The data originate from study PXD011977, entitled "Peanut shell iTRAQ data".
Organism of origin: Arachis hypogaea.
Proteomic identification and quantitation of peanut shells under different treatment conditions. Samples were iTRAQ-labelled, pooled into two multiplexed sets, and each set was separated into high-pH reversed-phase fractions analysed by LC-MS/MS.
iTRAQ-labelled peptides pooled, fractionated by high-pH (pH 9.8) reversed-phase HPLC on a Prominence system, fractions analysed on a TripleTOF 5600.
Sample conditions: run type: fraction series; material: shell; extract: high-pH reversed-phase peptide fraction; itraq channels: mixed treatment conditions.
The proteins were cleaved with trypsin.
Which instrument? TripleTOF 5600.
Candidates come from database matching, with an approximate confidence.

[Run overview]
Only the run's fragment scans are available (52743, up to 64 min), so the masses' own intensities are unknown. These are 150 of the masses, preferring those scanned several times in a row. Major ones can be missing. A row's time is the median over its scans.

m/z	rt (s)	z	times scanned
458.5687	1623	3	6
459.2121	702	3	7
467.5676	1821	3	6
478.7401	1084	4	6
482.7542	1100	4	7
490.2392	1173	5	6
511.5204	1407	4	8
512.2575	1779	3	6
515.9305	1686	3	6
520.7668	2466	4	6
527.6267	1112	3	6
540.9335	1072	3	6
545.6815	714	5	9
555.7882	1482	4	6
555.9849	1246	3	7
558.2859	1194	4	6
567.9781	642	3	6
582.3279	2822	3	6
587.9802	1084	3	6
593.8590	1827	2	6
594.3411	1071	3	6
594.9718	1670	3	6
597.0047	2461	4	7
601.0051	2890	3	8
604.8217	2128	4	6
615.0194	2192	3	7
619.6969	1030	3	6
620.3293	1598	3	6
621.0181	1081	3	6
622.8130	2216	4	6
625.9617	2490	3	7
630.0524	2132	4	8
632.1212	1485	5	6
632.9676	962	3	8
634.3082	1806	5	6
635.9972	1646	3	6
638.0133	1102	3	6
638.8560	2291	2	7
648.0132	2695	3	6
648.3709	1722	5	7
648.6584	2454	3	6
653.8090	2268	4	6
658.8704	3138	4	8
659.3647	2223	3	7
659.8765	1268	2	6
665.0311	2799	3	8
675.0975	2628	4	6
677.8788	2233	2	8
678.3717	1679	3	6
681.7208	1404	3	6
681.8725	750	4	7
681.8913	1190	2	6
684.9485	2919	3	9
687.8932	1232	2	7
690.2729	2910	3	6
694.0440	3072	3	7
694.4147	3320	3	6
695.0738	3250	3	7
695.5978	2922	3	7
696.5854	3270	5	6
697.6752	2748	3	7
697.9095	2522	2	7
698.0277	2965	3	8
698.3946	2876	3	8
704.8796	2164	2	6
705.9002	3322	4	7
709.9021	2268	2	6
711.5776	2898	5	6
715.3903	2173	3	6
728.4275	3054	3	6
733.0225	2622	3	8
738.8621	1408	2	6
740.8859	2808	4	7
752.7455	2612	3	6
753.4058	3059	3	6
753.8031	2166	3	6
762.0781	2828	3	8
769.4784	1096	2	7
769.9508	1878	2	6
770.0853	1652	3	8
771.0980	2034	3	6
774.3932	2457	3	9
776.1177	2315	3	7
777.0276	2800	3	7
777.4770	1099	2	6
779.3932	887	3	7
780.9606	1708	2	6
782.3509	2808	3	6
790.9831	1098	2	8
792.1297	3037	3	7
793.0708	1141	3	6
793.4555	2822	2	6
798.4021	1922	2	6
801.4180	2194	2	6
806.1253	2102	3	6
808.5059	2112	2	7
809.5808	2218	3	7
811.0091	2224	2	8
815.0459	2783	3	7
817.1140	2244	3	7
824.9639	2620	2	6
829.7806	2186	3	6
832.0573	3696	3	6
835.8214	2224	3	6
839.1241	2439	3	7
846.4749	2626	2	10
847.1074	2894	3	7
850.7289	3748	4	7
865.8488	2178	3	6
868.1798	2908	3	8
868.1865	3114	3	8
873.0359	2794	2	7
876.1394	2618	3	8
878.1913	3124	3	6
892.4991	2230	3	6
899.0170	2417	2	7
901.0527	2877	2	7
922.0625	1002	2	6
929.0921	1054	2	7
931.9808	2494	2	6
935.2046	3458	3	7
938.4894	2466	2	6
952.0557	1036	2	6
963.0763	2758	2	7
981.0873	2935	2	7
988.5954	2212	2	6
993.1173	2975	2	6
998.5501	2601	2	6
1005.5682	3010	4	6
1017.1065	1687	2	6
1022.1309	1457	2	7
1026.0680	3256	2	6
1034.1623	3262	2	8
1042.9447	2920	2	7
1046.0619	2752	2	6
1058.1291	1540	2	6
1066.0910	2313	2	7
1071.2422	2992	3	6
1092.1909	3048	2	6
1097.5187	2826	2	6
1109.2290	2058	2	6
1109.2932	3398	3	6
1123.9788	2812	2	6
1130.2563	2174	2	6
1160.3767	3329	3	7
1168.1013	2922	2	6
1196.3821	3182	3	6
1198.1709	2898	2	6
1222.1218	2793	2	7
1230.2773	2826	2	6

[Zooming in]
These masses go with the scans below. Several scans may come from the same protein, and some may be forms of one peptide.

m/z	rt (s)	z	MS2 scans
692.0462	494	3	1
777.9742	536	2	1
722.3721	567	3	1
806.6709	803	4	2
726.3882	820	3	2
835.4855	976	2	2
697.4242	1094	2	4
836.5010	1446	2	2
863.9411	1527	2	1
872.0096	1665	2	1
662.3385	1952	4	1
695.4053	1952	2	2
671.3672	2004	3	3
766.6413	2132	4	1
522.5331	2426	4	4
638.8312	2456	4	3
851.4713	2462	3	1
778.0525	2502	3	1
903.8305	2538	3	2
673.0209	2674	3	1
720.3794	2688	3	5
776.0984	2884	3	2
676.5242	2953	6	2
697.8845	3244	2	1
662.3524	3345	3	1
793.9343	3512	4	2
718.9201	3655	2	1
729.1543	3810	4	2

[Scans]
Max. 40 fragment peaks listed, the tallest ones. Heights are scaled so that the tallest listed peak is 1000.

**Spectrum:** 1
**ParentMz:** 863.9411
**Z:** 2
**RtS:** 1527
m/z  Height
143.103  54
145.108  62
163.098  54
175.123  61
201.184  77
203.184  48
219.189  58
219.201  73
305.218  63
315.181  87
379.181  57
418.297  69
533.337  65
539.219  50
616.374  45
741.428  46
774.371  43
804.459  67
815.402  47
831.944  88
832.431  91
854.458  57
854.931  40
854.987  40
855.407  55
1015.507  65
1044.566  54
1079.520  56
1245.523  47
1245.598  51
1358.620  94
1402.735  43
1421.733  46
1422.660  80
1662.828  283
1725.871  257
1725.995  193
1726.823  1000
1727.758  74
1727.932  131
Matches:
1. (itraq8)-IDDLQWSADGM(ox)R 0.60
2. anything else 0.40
Protein: Uncharacterized protein (Ahy_A09g042154, A0A445BEX1), if the peptide is right
Marked peaks: y3 379.181, b1 418.297, precursor-H2O(2+) 854.931, precursor-NH3(2+) 855.407

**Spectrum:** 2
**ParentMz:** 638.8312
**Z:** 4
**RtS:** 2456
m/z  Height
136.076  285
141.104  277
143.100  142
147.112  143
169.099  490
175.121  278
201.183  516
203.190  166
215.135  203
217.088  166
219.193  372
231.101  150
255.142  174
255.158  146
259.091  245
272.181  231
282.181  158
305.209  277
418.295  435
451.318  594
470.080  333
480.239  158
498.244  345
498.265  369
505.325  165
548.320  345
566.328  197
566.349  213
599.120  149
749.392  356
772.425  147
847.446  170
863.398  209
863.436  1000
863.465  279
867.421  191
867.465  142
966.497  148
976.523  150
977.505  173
Matches:
1. (itraq8)-LSEDNIPALTDIVGDEDK(itraq8) 0.99
Protein: a variant or close relative of Nucleolar protein 56 (Ahy_B05g075329, A0A444Z111)
Marked peaks: y1 451.318, y2 566.349, y5 867.421, y6 966.497, b1 418.295, b2 505.325, b4 749.392, b5 863.436, b6 976.523, IPA internal 282.181, intact tag 305.209

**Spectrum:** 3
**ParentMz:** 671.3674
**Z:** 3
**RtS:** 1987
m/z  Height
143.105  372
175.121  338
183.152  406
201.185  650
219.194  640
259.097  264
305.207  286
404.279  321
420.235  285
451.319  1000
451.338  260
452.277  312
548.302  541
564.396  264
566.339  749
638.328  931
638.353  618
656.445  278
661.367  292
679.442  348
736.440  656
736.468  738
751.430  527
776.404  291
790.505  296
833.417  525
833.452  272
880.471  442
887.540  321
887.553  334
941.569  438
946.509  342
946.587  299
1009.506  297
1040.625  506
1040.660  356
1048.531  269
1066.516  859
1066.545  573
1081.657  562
Matches:
1. (itraq8)-FGEIEEGPLGLDK(itraq8) 0.99
Protein: RRM domain-containing protein (Ahy_B06g083775, A0A444YQM0)
Marked peaks: y1 451.319, y2 566.339, y3 679.442, y4 736.440, y6 946.587, b1 452.277, b3 638.353, b4 751.430, b5 880.471, b6 1009.506, b7 1066.545, b7-H2O 1048.531

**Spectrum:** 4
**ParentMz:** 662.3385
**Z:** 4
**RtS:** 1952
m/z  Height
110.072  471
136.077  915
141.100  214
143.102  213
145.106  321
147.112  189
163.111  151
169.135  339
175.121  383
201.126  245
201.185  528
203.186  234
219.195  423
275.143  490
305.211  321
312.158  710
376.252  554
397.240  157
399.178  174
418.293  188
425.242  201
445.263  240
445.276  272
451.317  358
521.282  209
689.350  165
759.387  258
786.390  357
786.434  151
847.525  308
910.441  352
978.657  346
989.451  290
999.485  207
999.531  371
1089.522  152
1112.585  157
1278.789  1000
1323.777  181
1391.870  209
Matches:
1. (itraq8)-ASM(ox)GQDLSPVDLINVHQFAQR 0.90
Protein: Nucleolar protein 56 (Ahy_B05g075329, A0A444Z111)
Marked peaks: y1 175.121, y4 521.282, y6 786.390, y8 999.531, y9 1112.585, b1 376.252, b6 910.441, b2-H2O 445.276, PVD internal 312.158, PVDL internal 425.242, H immonium 110.072

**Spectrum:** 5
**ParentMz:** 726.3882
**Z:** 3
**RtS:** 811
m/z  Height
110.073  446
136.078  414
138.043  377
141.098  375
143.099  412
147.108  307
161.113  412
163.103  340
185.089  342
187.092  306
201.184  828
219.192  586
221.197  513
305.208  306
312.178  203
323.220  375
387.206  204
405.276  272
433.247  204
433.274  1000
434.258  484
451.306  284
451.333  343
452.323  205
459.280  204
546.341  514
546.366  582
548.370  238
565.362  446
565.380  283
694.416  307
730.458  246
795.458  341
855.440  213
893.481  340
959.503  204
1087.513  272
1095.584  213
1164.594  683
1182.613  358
Matches:
1. (itraq8)-QLPSYSDSVTTENK(itraq8) 0.90
Protein: GBF-interacting protein 1 N-terminal domain-containing protein (Ahy_B04g069756, A0A444ZDI8)
Marked peaks: y2 565.362, y3 694.416, y4 795.458, b1 433.274, b2 546.366, b4 730.458, b7 1095.584, b8 1182.613, b8-H2O 1164.594, a1 405.276, Y immonium 136.078

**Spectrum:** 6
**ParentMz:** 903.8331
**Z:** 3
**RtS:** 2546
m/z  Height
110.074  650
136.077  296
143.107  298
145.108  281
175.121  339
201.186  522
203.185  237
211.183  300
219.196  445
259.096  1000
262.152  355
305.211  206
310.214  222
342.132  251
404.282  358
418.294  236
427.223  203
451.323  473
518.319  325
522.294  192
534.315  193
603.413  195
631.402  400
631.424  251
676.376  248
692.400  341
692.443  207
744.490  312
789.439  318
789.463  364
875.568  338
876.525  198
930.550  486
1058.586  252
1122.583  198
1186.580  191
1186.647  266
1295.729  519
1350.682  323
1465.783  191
Matches:
1. (itraq8)-VNLIGEHIDYEGYSVLPM(ox)AIR 0.90
Protein: Galactokinase (Ahy_A01g001101, A0A445EM30)
Marked peaks: y1 175.121, y10 1122.583, b1 404.282, b2 518.319, b3 631.402, b4 744.490, b6 930.550, b7(2+) 534.315, b9 1295.729, a3 603.413, H immonium 110.074, Y immonium 136.077, intact tag 305.211

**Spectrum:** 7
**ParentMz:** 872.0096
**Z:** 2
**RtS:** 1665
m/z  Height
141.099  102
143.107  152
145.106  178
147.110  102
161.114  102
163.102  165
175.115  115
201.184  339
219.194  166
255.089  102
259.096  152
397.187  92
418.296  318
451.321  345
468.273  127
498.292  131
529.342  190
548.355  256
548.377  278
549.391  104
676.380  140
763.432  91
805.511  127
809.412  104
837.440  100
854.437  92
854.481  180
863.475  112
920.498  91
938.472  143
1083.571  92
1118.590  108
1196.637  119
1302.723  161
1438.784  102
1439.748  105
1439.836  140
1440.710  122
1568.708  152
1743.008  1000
Matches:
1. (itraq8)-IEEFDGSLPK(itraq8) 0.99
Protein: Serine carboxypeptidase-like (Ahy_A02g007121, A0A445EBI8)
Marked peaks: y1 451.321, y2 548.377, y5 805.511, y8 1196.637, b1 418.296, b3 676.380, b5 938.472, precursor-NH3(2+) 863.475

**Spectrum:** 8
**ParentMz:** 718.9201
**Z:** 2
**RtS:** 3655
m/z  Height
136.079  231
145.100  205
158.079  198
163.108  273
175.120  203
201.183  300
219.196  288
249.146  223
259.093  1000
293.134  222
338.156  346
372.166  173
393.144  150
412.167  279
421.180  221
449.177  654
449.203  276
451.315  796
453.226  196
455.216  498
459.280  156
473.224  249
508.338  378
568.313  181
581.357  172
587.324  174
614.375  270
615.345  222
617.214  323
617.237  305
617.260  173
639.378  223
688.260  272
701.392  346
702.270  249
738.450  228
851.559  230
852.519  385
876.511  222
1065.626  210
Matches: no peptide assigned

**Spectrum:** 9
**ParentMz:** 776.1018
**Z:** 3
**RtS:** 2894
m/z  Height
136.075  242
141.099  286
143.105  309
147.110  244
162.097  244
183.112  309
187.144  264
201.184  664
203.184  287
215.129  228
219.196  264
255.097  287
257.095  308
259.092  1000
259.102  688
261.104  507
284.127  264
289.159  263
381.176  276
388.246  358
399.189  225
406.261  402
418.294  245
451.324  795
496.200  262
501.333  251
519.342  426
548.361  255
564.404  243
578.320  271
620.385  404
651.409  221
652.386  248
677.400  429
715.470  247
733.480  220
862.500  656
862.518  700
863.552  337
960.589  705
Matches:
1. (itraq8)-SWVFTEQALPADLLK(itraq8) 0.90
Protein: Lipoxygenase (Ahy_A09g042344, A0A445BFL9)
Marked peaks: y1 451.324, y2 564.404, y5 863.552, y6 960.589, b2 578.320, b3 677.400, y4-NH3(2+) 388.246, PAD internal 284.127

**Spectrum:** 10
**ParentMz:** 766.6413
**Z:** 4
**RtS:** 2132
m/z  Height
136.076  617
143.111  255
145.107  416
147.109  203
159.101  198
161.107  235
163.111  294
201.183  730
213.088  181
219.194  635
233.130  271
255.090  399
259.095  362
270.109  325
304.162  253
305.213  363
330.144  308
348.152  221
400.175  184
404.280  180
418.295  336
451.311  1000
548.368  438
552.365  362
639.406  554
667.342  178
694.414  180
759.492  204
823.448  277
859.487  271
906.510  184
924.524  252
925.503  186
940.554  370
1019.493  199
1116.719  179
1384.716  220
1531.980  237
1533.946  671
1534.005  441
Matches:
1. K(itraq8)FGGETPYSIMFGPDIC(cam)GYSTK(itraq8) 0.85
2. (itraq8)-KFGGETPYSIMFGPDIC(cam)GYSTK(itraq8) 0.05
Protein: Calreticulin (Ahy_A09g044816, A0A445BKU9)
Marked peaks (first sequence): y1 451.311, y2 552.365, y3 639.406, y5 859.487, y6 1019.493, b4 694.414, b5 823.448, b6 924.524, b10 1384.716, b6-H2O 906.510, PYS-H2O internal 330.144, PYS internal 348.152, Y immonium 136.076

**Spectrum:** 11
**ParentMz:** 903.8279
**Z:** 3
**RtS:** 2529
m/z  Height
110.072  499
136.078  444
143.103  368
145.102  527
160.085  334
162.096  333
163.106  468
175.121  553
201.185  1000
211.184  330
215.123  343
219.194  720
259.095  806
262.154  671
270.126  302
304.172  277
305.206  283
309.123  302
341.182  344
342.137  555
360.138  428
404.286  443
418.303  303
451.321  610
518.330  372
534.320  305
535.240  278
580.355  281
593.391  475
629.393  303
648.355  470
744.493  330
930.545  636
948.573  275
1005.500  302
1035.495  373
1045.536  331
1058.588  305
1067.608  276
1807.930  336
Same precursor as scan 6 and at about the same time. The peaks in common include scan 6's b1, b2, b4, b6, b7(2+) and y1.
Matches:
1. (itraq8)-VNLIGEHIDYEGYSVLPM(ox)AIR 0.90
Protein: Galactokinase (Ahy_A01g001101, A0A445EM30)
Marked peaks: y1 175.121, b1 404.286, b2 518.330, b4 744.493, b6 930.545, b7 1067.608, b7(2+) 534.320, b9(2+) 648.355, b13 1807.930, b16-NH3(2+) 1045.536, H immonium 110.072, Y immonium 136.078

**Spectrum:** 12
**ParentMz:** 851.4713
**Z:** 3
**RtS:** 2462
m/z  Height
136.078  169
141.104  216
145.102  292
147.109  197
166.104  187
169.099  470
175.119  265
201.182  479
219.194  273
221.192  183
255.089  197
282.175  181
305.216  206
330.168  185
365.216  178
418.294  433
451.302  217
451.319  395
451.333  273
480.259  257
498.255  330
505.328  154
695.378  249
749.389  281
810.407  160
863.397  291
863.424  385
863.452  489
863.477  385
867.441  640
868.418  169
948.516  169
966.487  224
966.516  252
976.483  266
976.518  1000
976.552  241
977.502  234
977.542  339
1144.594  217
The same neutral mass as scan 2, in a different charge state and at about the same time. Recurring here: that scan's b1, b2, b4, b5, b6, y1, y5 and y6.
Matches:
1. (itraq8)-LSEDNIPALTDIVGDEDK(itraq8) 0.99
Protein: a variant or close relative of Nucleolar protein 56 (Ahy_B05g075329, A0A444Z111)
Marked peaks: y1 451.319, y3 695.378, y4 810.407, y5 867.441, y6 966.516, b1 418.294, b2 505.328, b4 749.389, b5 863.452, b6 976.518, b8 1144.594, PALTD internal 498.255

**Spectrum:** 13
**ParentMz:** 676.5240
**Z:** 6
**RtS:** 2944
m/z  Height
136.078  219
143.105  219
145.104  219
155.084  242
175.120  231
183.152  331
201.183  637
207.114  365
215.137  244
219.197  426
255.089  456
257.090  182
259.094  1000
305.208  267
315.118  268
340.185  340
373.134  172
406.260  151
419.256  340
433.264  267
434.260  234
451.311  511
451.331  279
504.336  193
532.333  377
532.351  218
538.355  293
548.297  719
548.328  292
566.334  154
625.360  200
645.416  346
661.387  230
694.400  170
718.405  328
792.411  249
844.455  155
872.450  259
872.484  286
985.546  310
Matches: unassigned

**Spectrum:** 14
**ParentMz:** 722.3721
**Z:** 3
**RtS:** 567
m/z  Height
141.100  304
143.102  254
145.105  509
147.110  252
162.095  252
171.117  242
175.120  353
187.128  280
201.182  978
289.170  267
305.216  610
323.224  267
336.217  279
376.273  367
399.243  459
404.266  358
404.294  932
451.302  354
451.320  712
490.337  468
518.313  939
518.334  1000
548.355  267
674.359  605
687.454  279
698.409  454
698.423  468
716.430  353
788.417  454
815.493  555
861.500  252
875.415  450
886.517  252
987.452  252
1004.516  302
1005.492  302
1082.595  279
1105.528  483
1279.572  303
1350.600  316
Matches:
1. (itraq8)-VNPTVASSTESNSINANR 0.90
Protein: Eukaryotic translation initiation factor 4G (Ahy_B06g085069, A0A444YTF1)
Marked peaks: y1 175.120, y6 674.359, y10 1105.528, y12 1279.572, y13 1350.600, b2 518.334, b4 716.430, b5 815.493, b6 886.517, y9-NH3 987.452, b4-H2O 698.409, a2 490.337, intact tag 305.216

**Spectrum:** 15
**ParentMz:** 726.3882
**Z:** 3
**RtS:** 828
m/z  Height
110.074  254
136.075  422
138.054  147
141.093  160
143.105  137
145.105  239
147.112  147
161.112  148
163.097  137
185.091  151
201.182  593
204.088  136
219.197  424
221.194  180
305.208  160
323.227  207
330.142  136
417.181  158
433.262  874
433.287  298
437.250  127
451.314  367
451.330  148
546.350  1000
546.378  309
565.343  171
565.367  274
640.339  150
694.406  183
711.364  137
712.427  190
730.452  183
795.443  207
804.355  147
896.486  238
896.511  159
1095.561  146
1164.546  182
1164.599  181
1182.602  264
The same precursor as scan 5 and at about the same time. Shared peaks include that scan's b4, b7, b8, y2, y3 and y4.
Matches:
1. (itraq8)-QLPSYSDSVTTENK(itraq8) 0.99
Protein: GBF-interacting protein 1 N-terminal domain-containing protein (Ahy_B04g069756, A0A444ZDI8)
Marked peaks: y1 451.314, y2 565.367, y3 694.406, y4 795.443, y5 896.511, b2 546.350, b4 730.452, b7 1095.561, b8 1182.602, b4-H2O 712.427, b8-H2O 1164.599, Y immonium 136.075

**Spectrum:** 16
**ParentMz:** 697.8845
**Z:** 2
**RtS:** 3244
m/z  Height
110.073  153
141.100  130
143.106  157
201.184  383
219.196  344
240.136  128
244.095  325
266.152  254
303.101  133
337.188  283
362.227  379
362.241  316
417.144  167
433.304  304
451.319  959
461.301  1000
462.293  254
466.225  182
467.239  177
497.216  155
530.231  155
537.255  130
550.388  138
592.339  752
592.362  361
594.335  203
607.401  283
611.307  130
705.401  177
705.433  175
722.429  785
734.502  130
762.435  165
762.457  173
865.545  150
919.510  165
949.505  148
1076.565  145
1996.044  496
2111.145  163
Matches:
1. (ac)-MENIMGLIK(itraq8) 0.99
Protein: C2 domain-containing protein (Ahy_A04g020162, A0A445DHA9)
Marked peaks: y1 451.319, y4 734.502, y5 865.545, b2 303.101, b3 417.144, b4 530.231, y1-H2O 433.304

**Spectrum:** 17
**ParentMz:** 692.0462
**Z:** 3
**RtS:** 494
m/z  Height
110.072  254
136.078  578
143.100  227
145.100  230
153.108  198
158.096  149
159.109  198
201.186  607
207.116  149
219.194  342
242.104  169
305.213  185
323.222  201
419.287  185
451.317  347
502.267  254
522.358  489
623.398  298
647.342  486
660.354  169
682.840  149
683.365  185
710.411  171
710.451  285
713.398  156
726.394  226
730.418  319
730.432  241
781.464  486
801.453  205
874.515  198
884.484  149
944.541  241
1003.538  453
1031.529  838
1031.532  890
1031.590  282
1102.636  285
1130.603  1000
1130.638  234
Matches:
1. (itraq8)-RPGDATEVYASTAK(itraq8) 0.99
Protein: UDP-glucose 4-epimerase (Ahy_A03g012521, A0A445DTQ4)
Marked peaks: y1 451.317, y2 522.358, y3 623.398, y5 781.464, y6 944.541, b4 730.418, b5 801.453, b7 1031.532, b8 1130.603, b9(2+) 647.342, b4-NH3 713.398, b6-H2O 884.484, Y immonium 136.078, intact tag 305.213

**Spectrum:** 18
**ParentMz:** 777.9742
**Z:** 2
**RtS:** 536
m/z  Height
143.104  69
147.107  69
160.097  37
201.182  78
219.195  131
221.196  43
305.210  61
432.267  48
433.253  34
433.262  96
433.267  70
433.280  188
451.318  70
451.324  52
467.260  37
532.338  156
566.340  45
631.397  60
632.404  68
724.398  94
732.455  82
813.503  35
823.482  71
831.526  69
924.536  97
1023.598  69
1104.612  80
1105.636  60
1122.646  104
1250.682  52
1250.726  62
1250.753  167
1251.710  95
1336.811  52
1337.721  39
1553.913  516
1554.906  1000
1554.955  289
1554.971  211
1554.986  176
Matches:
1. (itraq8)-QVVTVSADK(itraq8) 0.99
Protein: Uncharacterized protein (Ahy_A09g042154, A0A445BEX1)
Marked peaks: y1 451.318, y2 566.340, y5 823.482, y6 924.536, y7 1023.598, y8 1122.646, b1 433.267, b2 532.338, b3 631.397, b4 732.455, b5 831.526, b8 1104.612, y8-NH3 1105.636, b5-H2O 813.503, intact tag 305.210

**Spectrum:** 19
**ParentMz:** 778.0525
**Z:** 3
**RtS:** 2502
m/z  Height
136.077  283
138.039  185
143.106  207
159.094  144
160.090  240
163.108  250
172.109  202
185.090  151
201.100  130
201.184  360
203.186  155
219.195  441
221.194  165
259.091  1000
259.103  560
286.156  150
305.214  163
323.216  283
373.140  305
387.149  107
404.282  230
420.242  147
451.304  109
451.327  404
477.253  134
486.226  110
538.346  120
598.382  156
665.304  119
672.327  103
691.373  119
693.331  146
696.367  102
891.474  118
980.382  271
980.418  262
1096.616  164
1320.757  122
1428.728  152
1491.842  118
Matches:
1. (itraq8)-ASDDDGDFAELYMFK(itraq8) 0.90
Protein: Cellulose synthase (Ahy_B08g089805, A0A444XYU4)
Marked peaks: y1 451.327, y2 598.382, b4 693.331, b7 980.418, Y immonium 136.077, intact tag 305.214

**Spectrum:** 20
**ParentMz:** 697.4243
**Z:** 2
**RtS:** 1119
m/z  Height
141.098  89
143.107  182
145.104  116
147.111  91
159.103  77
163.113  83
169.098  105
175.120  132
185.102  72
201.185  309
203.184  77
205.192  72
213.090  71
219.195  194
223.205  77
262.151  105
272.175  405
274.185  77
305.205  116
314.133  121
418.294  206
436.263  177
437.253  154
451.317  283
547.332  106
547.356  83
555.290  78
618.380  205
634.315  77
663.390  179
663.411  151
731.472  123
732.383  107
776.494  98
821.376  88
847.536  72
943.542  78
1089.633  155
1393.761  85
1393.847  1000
Matches:
1. (itraq8)-LEALPDK(itraq8) 0.55
2. anything else 0.45
Protein: 20 kDa chaperonin-like (DS421_19g648330, A0A6B9V6B8), if the peptide is right
Marked peaks: y1 451.317, y3 663.390, y4 776.494, y5 847.536, b1 418.294, b2 547.332, b3 618.380, b4 731.472, b6 943.542, precursor 1393.847

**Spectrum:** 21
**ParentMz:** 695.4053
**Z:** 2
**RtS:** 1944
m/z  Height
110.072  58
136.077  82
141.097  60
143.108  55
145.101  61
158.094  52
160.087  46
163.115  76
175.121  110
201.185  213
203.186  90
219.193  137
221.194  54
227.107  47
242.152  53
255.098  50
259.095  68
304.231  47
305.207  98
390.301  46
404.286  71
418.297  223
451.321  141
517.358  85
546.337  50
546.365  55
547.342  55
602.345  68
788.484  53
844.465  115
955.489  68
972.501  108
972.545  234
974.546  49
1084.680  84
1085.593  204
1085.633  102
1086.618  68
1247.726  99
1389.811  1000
Matches:
1. (itraq8)-IQIELQWR 0.90
Protein: Synaptotagmin (Ahy_A03g016421, A0A445E374)
Marked peaks: y1 175.121, y4 602.345, y6 844.465, y7 972.545, b1 418.297, b2 546.365, b4 788.484, y1-NH3 158.094, y7-NH3 955.489, a1 390.301

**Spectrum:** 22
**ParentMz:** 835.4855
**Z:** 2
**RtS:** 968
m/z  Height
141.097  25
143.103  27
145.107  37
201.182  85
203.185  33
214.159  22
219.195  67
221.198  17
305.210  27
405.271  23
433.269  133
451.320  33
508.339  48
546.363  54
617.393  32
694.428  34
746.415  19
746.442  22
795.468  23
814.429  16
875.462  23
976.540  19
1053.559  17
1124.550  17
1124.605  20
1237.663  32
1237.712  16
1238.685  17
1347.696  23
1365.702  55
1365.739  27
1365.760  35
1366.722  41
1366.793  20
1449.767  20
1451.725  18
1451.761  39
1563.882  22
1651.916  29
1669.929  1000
Matches:
1. (itraq8)-QLAEETWGK(itraq8) 0.99
Protein: Calreticulin (Ahy_A09g044816, A0A445BKU9)
Marked peaks: y1 451.320, y2 508.339, y3 694.428, y4 795.468, y6 1053.559, y7 1124.605, y8 1237.663, b1 433.269, b2 546.363, b3 617.393, b4 746.442, b5 875.462, b6 976.540, a1 405.271

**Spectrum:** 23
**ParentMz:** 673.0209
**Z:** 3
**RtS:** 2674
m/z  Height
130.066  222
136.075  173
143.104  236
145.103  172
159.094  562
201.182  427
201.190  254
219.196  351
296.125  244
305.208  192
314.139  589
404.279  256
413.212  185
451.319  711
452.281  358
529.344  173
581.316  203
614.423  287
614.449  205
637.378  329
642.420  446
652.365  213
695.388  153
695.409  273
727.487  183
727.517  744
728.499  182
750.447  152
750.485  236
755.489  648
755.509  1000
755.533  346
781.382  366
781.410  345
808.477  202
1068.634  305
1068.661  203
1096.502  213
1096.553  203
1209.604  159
Matches:
1. (itraq8)-FEAEWELLDEK(itraq8) 0.99
Protein: Protein CROWDED NUCLEI (Ahy_B01g053193, A0A445ARD3)
Marked peaks: y1 451.319, y3 695.388, y4 808.477, b1 452.281, b2 581.316, b3 652.365, b4 781.410, b7 1209.604, W immonium 159.094

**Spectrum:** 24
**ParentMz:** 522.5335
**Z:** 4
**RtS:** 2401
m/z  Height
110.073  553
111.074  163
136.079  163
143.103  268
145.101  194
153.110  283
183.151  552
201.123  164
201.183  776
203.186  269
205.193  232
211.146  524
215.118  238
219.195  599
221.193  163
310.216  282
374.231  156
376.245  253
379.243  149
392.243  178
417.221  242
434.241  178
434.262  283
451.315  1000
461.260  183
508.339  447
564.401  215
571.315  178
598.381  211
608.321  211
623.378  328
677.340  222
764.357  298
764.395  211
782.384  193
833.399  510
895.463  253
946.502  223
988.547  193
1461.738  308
Matches:
1. (itraq8)-EHFDLAMPMFLK(itraq8) 0.99
Protein: Expansin (Ahy_B02g060721, A0A445AJB7)
Marked peaks: y1 451.315, y2 564.401, b1 434.262, b2 571.315, b4 833.399, b5 946.502, H immonium 110.073

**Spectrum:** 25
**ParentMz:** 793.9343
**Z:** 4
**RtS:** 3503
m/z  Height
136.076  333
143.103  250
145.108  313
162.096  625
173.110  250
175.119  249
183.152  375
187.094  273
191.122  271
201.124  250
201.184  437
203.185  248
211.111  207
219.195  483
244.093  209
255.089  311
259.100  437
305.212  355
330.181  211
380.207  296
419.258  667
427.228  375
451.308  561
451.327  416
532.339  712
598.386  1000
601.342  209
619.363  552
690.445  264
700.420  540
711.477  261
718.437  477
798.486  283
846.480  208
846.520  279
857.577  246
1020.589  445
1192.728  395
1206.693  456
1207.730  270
Matches:
1. (itraq8)-NLSVQSSDQESNEPITDLLSLFK(itraq8) 0.90
Protein: Uncharacterized protein (Ahy_A05g021717, A0A445CY80)
Marked peaks: y2 598.386, y3 711.477, b1 419.258, b2 532.339, b3 619.363, b4 718.437, b4-H2O 700.420, a4 690.445, intact tag 305.212

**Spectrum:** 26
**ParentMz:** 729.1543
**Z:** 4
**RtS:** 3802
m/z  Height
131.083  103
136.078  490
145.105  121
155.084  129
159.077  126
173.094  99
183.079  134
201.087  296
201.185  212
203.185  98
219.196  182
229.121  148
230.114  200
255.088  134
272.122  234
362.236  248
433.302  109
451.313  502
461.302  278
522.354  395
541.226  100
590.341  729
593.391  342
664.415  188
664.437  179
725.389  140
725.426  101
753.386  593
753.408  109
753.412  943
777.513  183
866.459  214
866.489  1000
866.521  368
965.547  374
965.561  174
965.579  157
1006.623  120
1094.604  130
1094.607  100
Matches:
1. (itraq8)-GVEYLVEASAAEAEAISAALAAAK(itraq8) 0.99
Protein: Serine/threonine-protein phosphatase (Ahy_B08g093826, A0A444Y729)
Marked peaks: y1 451.313, y2 522.354, y3 593.391, y4 664.437, y5 777.513, y8 1006.623, b1 362.236, b2 461.302, b3 590.341, b4 753.408, b5 866.489, b6 965.561, b7 1094.604, a2 433.302, AS-CO internal 131.083, AS internal 159.077, EA-CO internal 173.094, EA internal 201.087, ASA internal 230.114, AAE internal 272.122, Y immonium 136.078

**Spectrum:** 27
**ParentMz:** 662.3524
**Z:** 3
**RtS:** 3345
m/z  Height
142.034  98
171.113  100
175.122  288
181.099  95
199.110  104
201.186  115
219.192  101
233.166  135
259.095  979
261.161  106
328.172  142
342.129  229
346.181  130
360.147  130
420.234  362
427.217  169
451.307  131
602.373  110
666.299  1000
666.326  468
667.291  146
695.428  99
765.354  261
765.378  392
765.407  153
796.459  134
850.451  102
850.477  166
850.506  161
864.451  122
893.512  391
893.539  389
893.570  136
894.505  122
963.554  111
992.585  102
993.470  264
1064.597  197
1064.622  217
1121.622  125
Matches:
1. (itraq8)-DMDVVEVPTFLFIR 0.99
Protein: Thioredoxin domain-containing protein (Ahy_A06g026174, A0A445CJP2)
Marked peaks: y1 175.122, y5 695.428, y6 796.459, y7 893.512, y8 992.585, y9 1121.622, b1 420.234, b3 666.299, b4 765.378, b5 864.451, b6 993.470

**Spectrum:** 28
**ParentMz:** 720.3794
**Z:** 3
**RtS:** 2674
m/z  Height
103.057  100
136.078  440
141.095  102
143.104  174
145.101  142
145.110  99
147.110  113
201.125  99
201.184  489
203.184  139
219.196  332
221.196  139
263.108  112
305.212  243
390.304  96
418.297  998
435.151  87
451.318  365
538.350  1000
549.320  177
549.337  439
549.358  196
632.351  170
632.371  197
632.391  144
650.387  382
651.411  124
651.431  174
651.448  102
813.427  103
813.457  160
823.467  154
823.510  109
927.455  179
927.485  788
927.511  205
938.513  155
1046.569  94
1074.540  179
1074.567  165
Matches:
1. (itraq8)-LMTYNFFDGDISK(itraq8) 0.99
Protein: Bet v I/Major latex protein domain-containing protein (Ahy_B07g088139, A0A444YDS6)
Marked peaks: y1 451.318, y2 538.350, y3 651.431, y5 823.467, y6 938.513, b1 418.297, b2 549.337, b3 650.387, b4 813.457, b5 927.485, b6 1074.567, b3-H2O 632.371, a1 390.304, a6 1046.569, IS internal 201.125, FDGD internal 435.151, Y immonium 136.078, intact tag 305.212

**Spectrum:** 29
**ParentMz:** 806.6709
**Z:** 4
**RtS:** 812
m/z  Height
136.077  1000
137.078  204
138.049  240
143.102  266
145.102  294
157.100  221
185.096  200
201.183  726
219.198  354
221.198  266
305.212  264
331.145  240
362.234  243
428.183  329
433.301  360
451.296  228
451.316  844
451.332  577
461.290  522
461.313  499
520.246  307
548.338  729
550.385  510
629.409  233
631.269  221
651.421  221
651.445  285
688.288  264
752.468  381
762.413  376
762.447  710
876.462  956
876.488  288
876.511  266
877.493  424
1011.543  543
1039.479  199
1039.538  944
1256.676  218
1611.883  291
Matches:
1. (itraq8)-GVSVDNYPSSSSGQGLQSSSGGETTVK(itraq8) 0.90
Protein: Ubiquitin-like domain-containing protein (Ahy_A06g026163, A0A445CJL9)
Marked peaks: y1 451.316, y2 550.385, y3 651.445, y4 752.468, y10 1256.676, b1 362.234, b3 548.338, b6 876.462, b7 1039.538, a2 433.301, a7 1011.543, Y immonium 136.077, intact tag 305.212, Y immonium M+1 137.078

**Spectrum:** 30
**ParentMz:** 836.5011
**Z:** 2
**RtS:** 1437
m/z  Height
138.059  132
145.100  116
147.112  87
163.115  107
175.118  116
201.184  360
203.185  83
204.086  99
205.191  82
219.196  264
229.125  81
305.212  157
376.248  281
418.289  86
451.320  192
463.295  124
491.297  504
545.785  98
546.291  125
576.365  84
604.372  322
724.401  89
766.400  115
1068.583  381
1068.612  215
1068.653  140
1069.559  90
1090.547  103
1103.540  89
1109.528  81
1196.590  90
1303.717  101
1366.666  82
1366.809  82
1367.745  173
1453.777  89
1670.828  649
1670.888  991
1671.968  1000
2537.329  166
Matches:
1. (itraq8)-WIPGVGYSGK(itraq8) 0.90
Protein: Uncharacterized protein (Ahy_A09g042154, A0A445BEX1)
Marked peaks: y1 451.320, y8 1068.612, b1 491.297, b2 604.372, a1 463.295, precursor 1671.968, intact tag 305.212

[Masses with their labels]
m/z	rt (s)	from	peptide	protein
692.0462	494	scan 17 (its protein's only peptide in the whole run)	(itraq8)-RPGDATEVYASTAK(itraq8)	UDP-glucose 4-epimerase (A0A445DTQ4) (rests on one peptide)
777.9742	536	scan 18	(itraq8)-QVVTVSADK(itraq8)	Uncharacterized protein (A0A445BEX1)
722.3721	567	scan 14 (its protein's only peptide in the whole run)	(itraq8)-VNPTVASSTESNSINANR	Eukaryotic translation initiation factor 4G (A0A444YTF1) (rests on one peptide)
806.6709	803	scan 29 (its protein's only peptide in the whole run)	(itraq8)-GVSVDNYPSSSSGQGLQSSSGGETTVK(itraq8)	Ubiquitin-like domain-containing protein (A0A445CJL9) (rests on one peptide)
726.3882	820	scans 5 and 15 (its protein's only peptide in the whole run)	(itraq8)-QLPSYSDSVTTENK(itraq8)	GBF-interacting protein 1 N-terminal domain-containing protein (A0A444ZDI8) (rests on one peptide)
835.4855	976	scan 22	(itraq8)-QLAEETWGK(itraq8)	Calreticulin (A0A445BKU9)
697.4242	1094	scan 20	(itraq8)-LEALPDK(itraq8) (uncertain)	20 kDa chaperonin-like (A0A6B9V6B8), if the peptide is right
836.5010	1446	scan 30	(itraq8)-WIPGVGYSGK(itraq8)	Uncharacterized protein (A0A445BEX1)
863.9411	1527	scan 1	(itraq8)-IDDLQWSADGM(ox)R (uncertain)	Uncharacterized protein (A0A445BEX1), if the peptide is right
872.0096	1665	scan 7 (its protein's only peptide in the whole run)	(itraq8)-IEEFDGSLPK(itraq8)	Serine carboxypeptidase-like (A0A445EBI8) (rests on one peptide)
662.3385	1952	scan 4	(itraq8)-ASM(ox)GQDLSPVDLINVHQFAQR	Nucleolar protein 56 (A0A444Z111)
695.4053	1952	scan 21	(itraq8)-IQIELQWR	Synaptotagmin (A0A445E374)
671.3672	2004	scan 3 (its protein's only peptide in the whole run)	(itraq8)-FGEIEEGPLGLDK(itraq8)	RRM domain-containing protein (A0A444YQM0) (rests on one peptide)
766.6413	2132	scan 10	K(itraq8)FGGETPYSIMFGPDIC(cam)GYSTK(itraq8) (site uncertain)	Calreticulin (A0A445BKU9)
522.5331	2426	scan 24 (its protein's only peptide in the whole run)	(itraq8)-EHFDLAMPMFLK(itraq8)	Expansin (A0A445AJB7) (rests on one peptide)
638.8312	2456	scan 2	(itraq8)-LSEDNIPALTDIVGDEDK(itraq8)	a variant or close relative of Nucleolar protein 56 (A0A444Z111)
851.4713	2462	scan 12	(itraq8)-LSEDNIPALTDIVGDEDK(itraq8)	a variant or close relative of Nucleolar protein 56 (A0A444Z111)
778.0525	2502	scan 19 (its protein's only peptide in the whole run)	(itraq8)-ASDDDGDFAELYMFK(itraq8)	Cellulose synthase (A0A444XYU4) (rests on one peptide)
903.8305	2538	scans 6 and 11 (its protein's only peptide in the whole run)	(itraq8)-VNLIGEHIDYEGYSVLPM(ox)AIR	Galactokinase (A0A445EM30) (rests on one peptide)
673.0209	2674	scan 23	(itraq8)-FEAEWELLDEK(itraq8)	Protein CROWDED NUCLEI (A0A445ARD3)
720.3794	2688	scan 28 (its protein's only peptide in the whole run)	(itraq8)-LMTYNFFDGDISK(itraq8)	Bet v I/Major latex protein domain-containing protein (A0A444YDS6) (rests on one peptide)
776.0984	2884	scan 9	(itraq8)-SWVFTEQALPADLLK(itraq8)	Lipoxygenase (A0A445BFL9)
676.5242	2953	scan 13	not assigned	-
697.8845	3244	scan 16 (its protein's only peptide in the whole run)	(ac)-MENIMGLIK(itraq8)	C2 domain-containing protein (A0A445DHA9) (rests on one peptide)
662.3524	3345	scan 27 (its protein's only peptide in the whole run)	(itraq8)-DMDVVEVPTFLFIR	Thioredoxin domain-containing protein (A0A445CJP2) (rests on one peptide)
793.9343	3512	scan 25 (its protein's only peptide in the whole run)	(itraq8)-NLSVQSSDQESNEPITDLLSLFK(itraq8)	Uncharacterized protein (A0A445CY80) (rests on one peptide)
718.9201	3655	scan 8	not assigned	-
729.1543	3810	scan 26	(itraq8)-GVEYLVEASAAEAEAISAALAAAK(itraq8)	Serine/threonine-protein phosphatase (A0A444Y729)

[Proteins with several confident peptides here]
- Scans 2, 4 and 12: 2 peptides of Nucleolar protein 56 (Ahy_B05g075329, A0A444Z111) or of its close relatives.
- Scans 10 and 22: 2 peptides of Calreticulin (Ahy_A09g044816, A0A445BKU9). These scans cover residues 126-147 and 347-355 of its 417 residues.
- Scans 18 and 30: 2 peptides of Uncharacterized protein (Ahy_A09g042154, A0A445BEX1). These scans cover residues 317-325 and 422-431 of its 692 residues. Scan 1 may belong here too.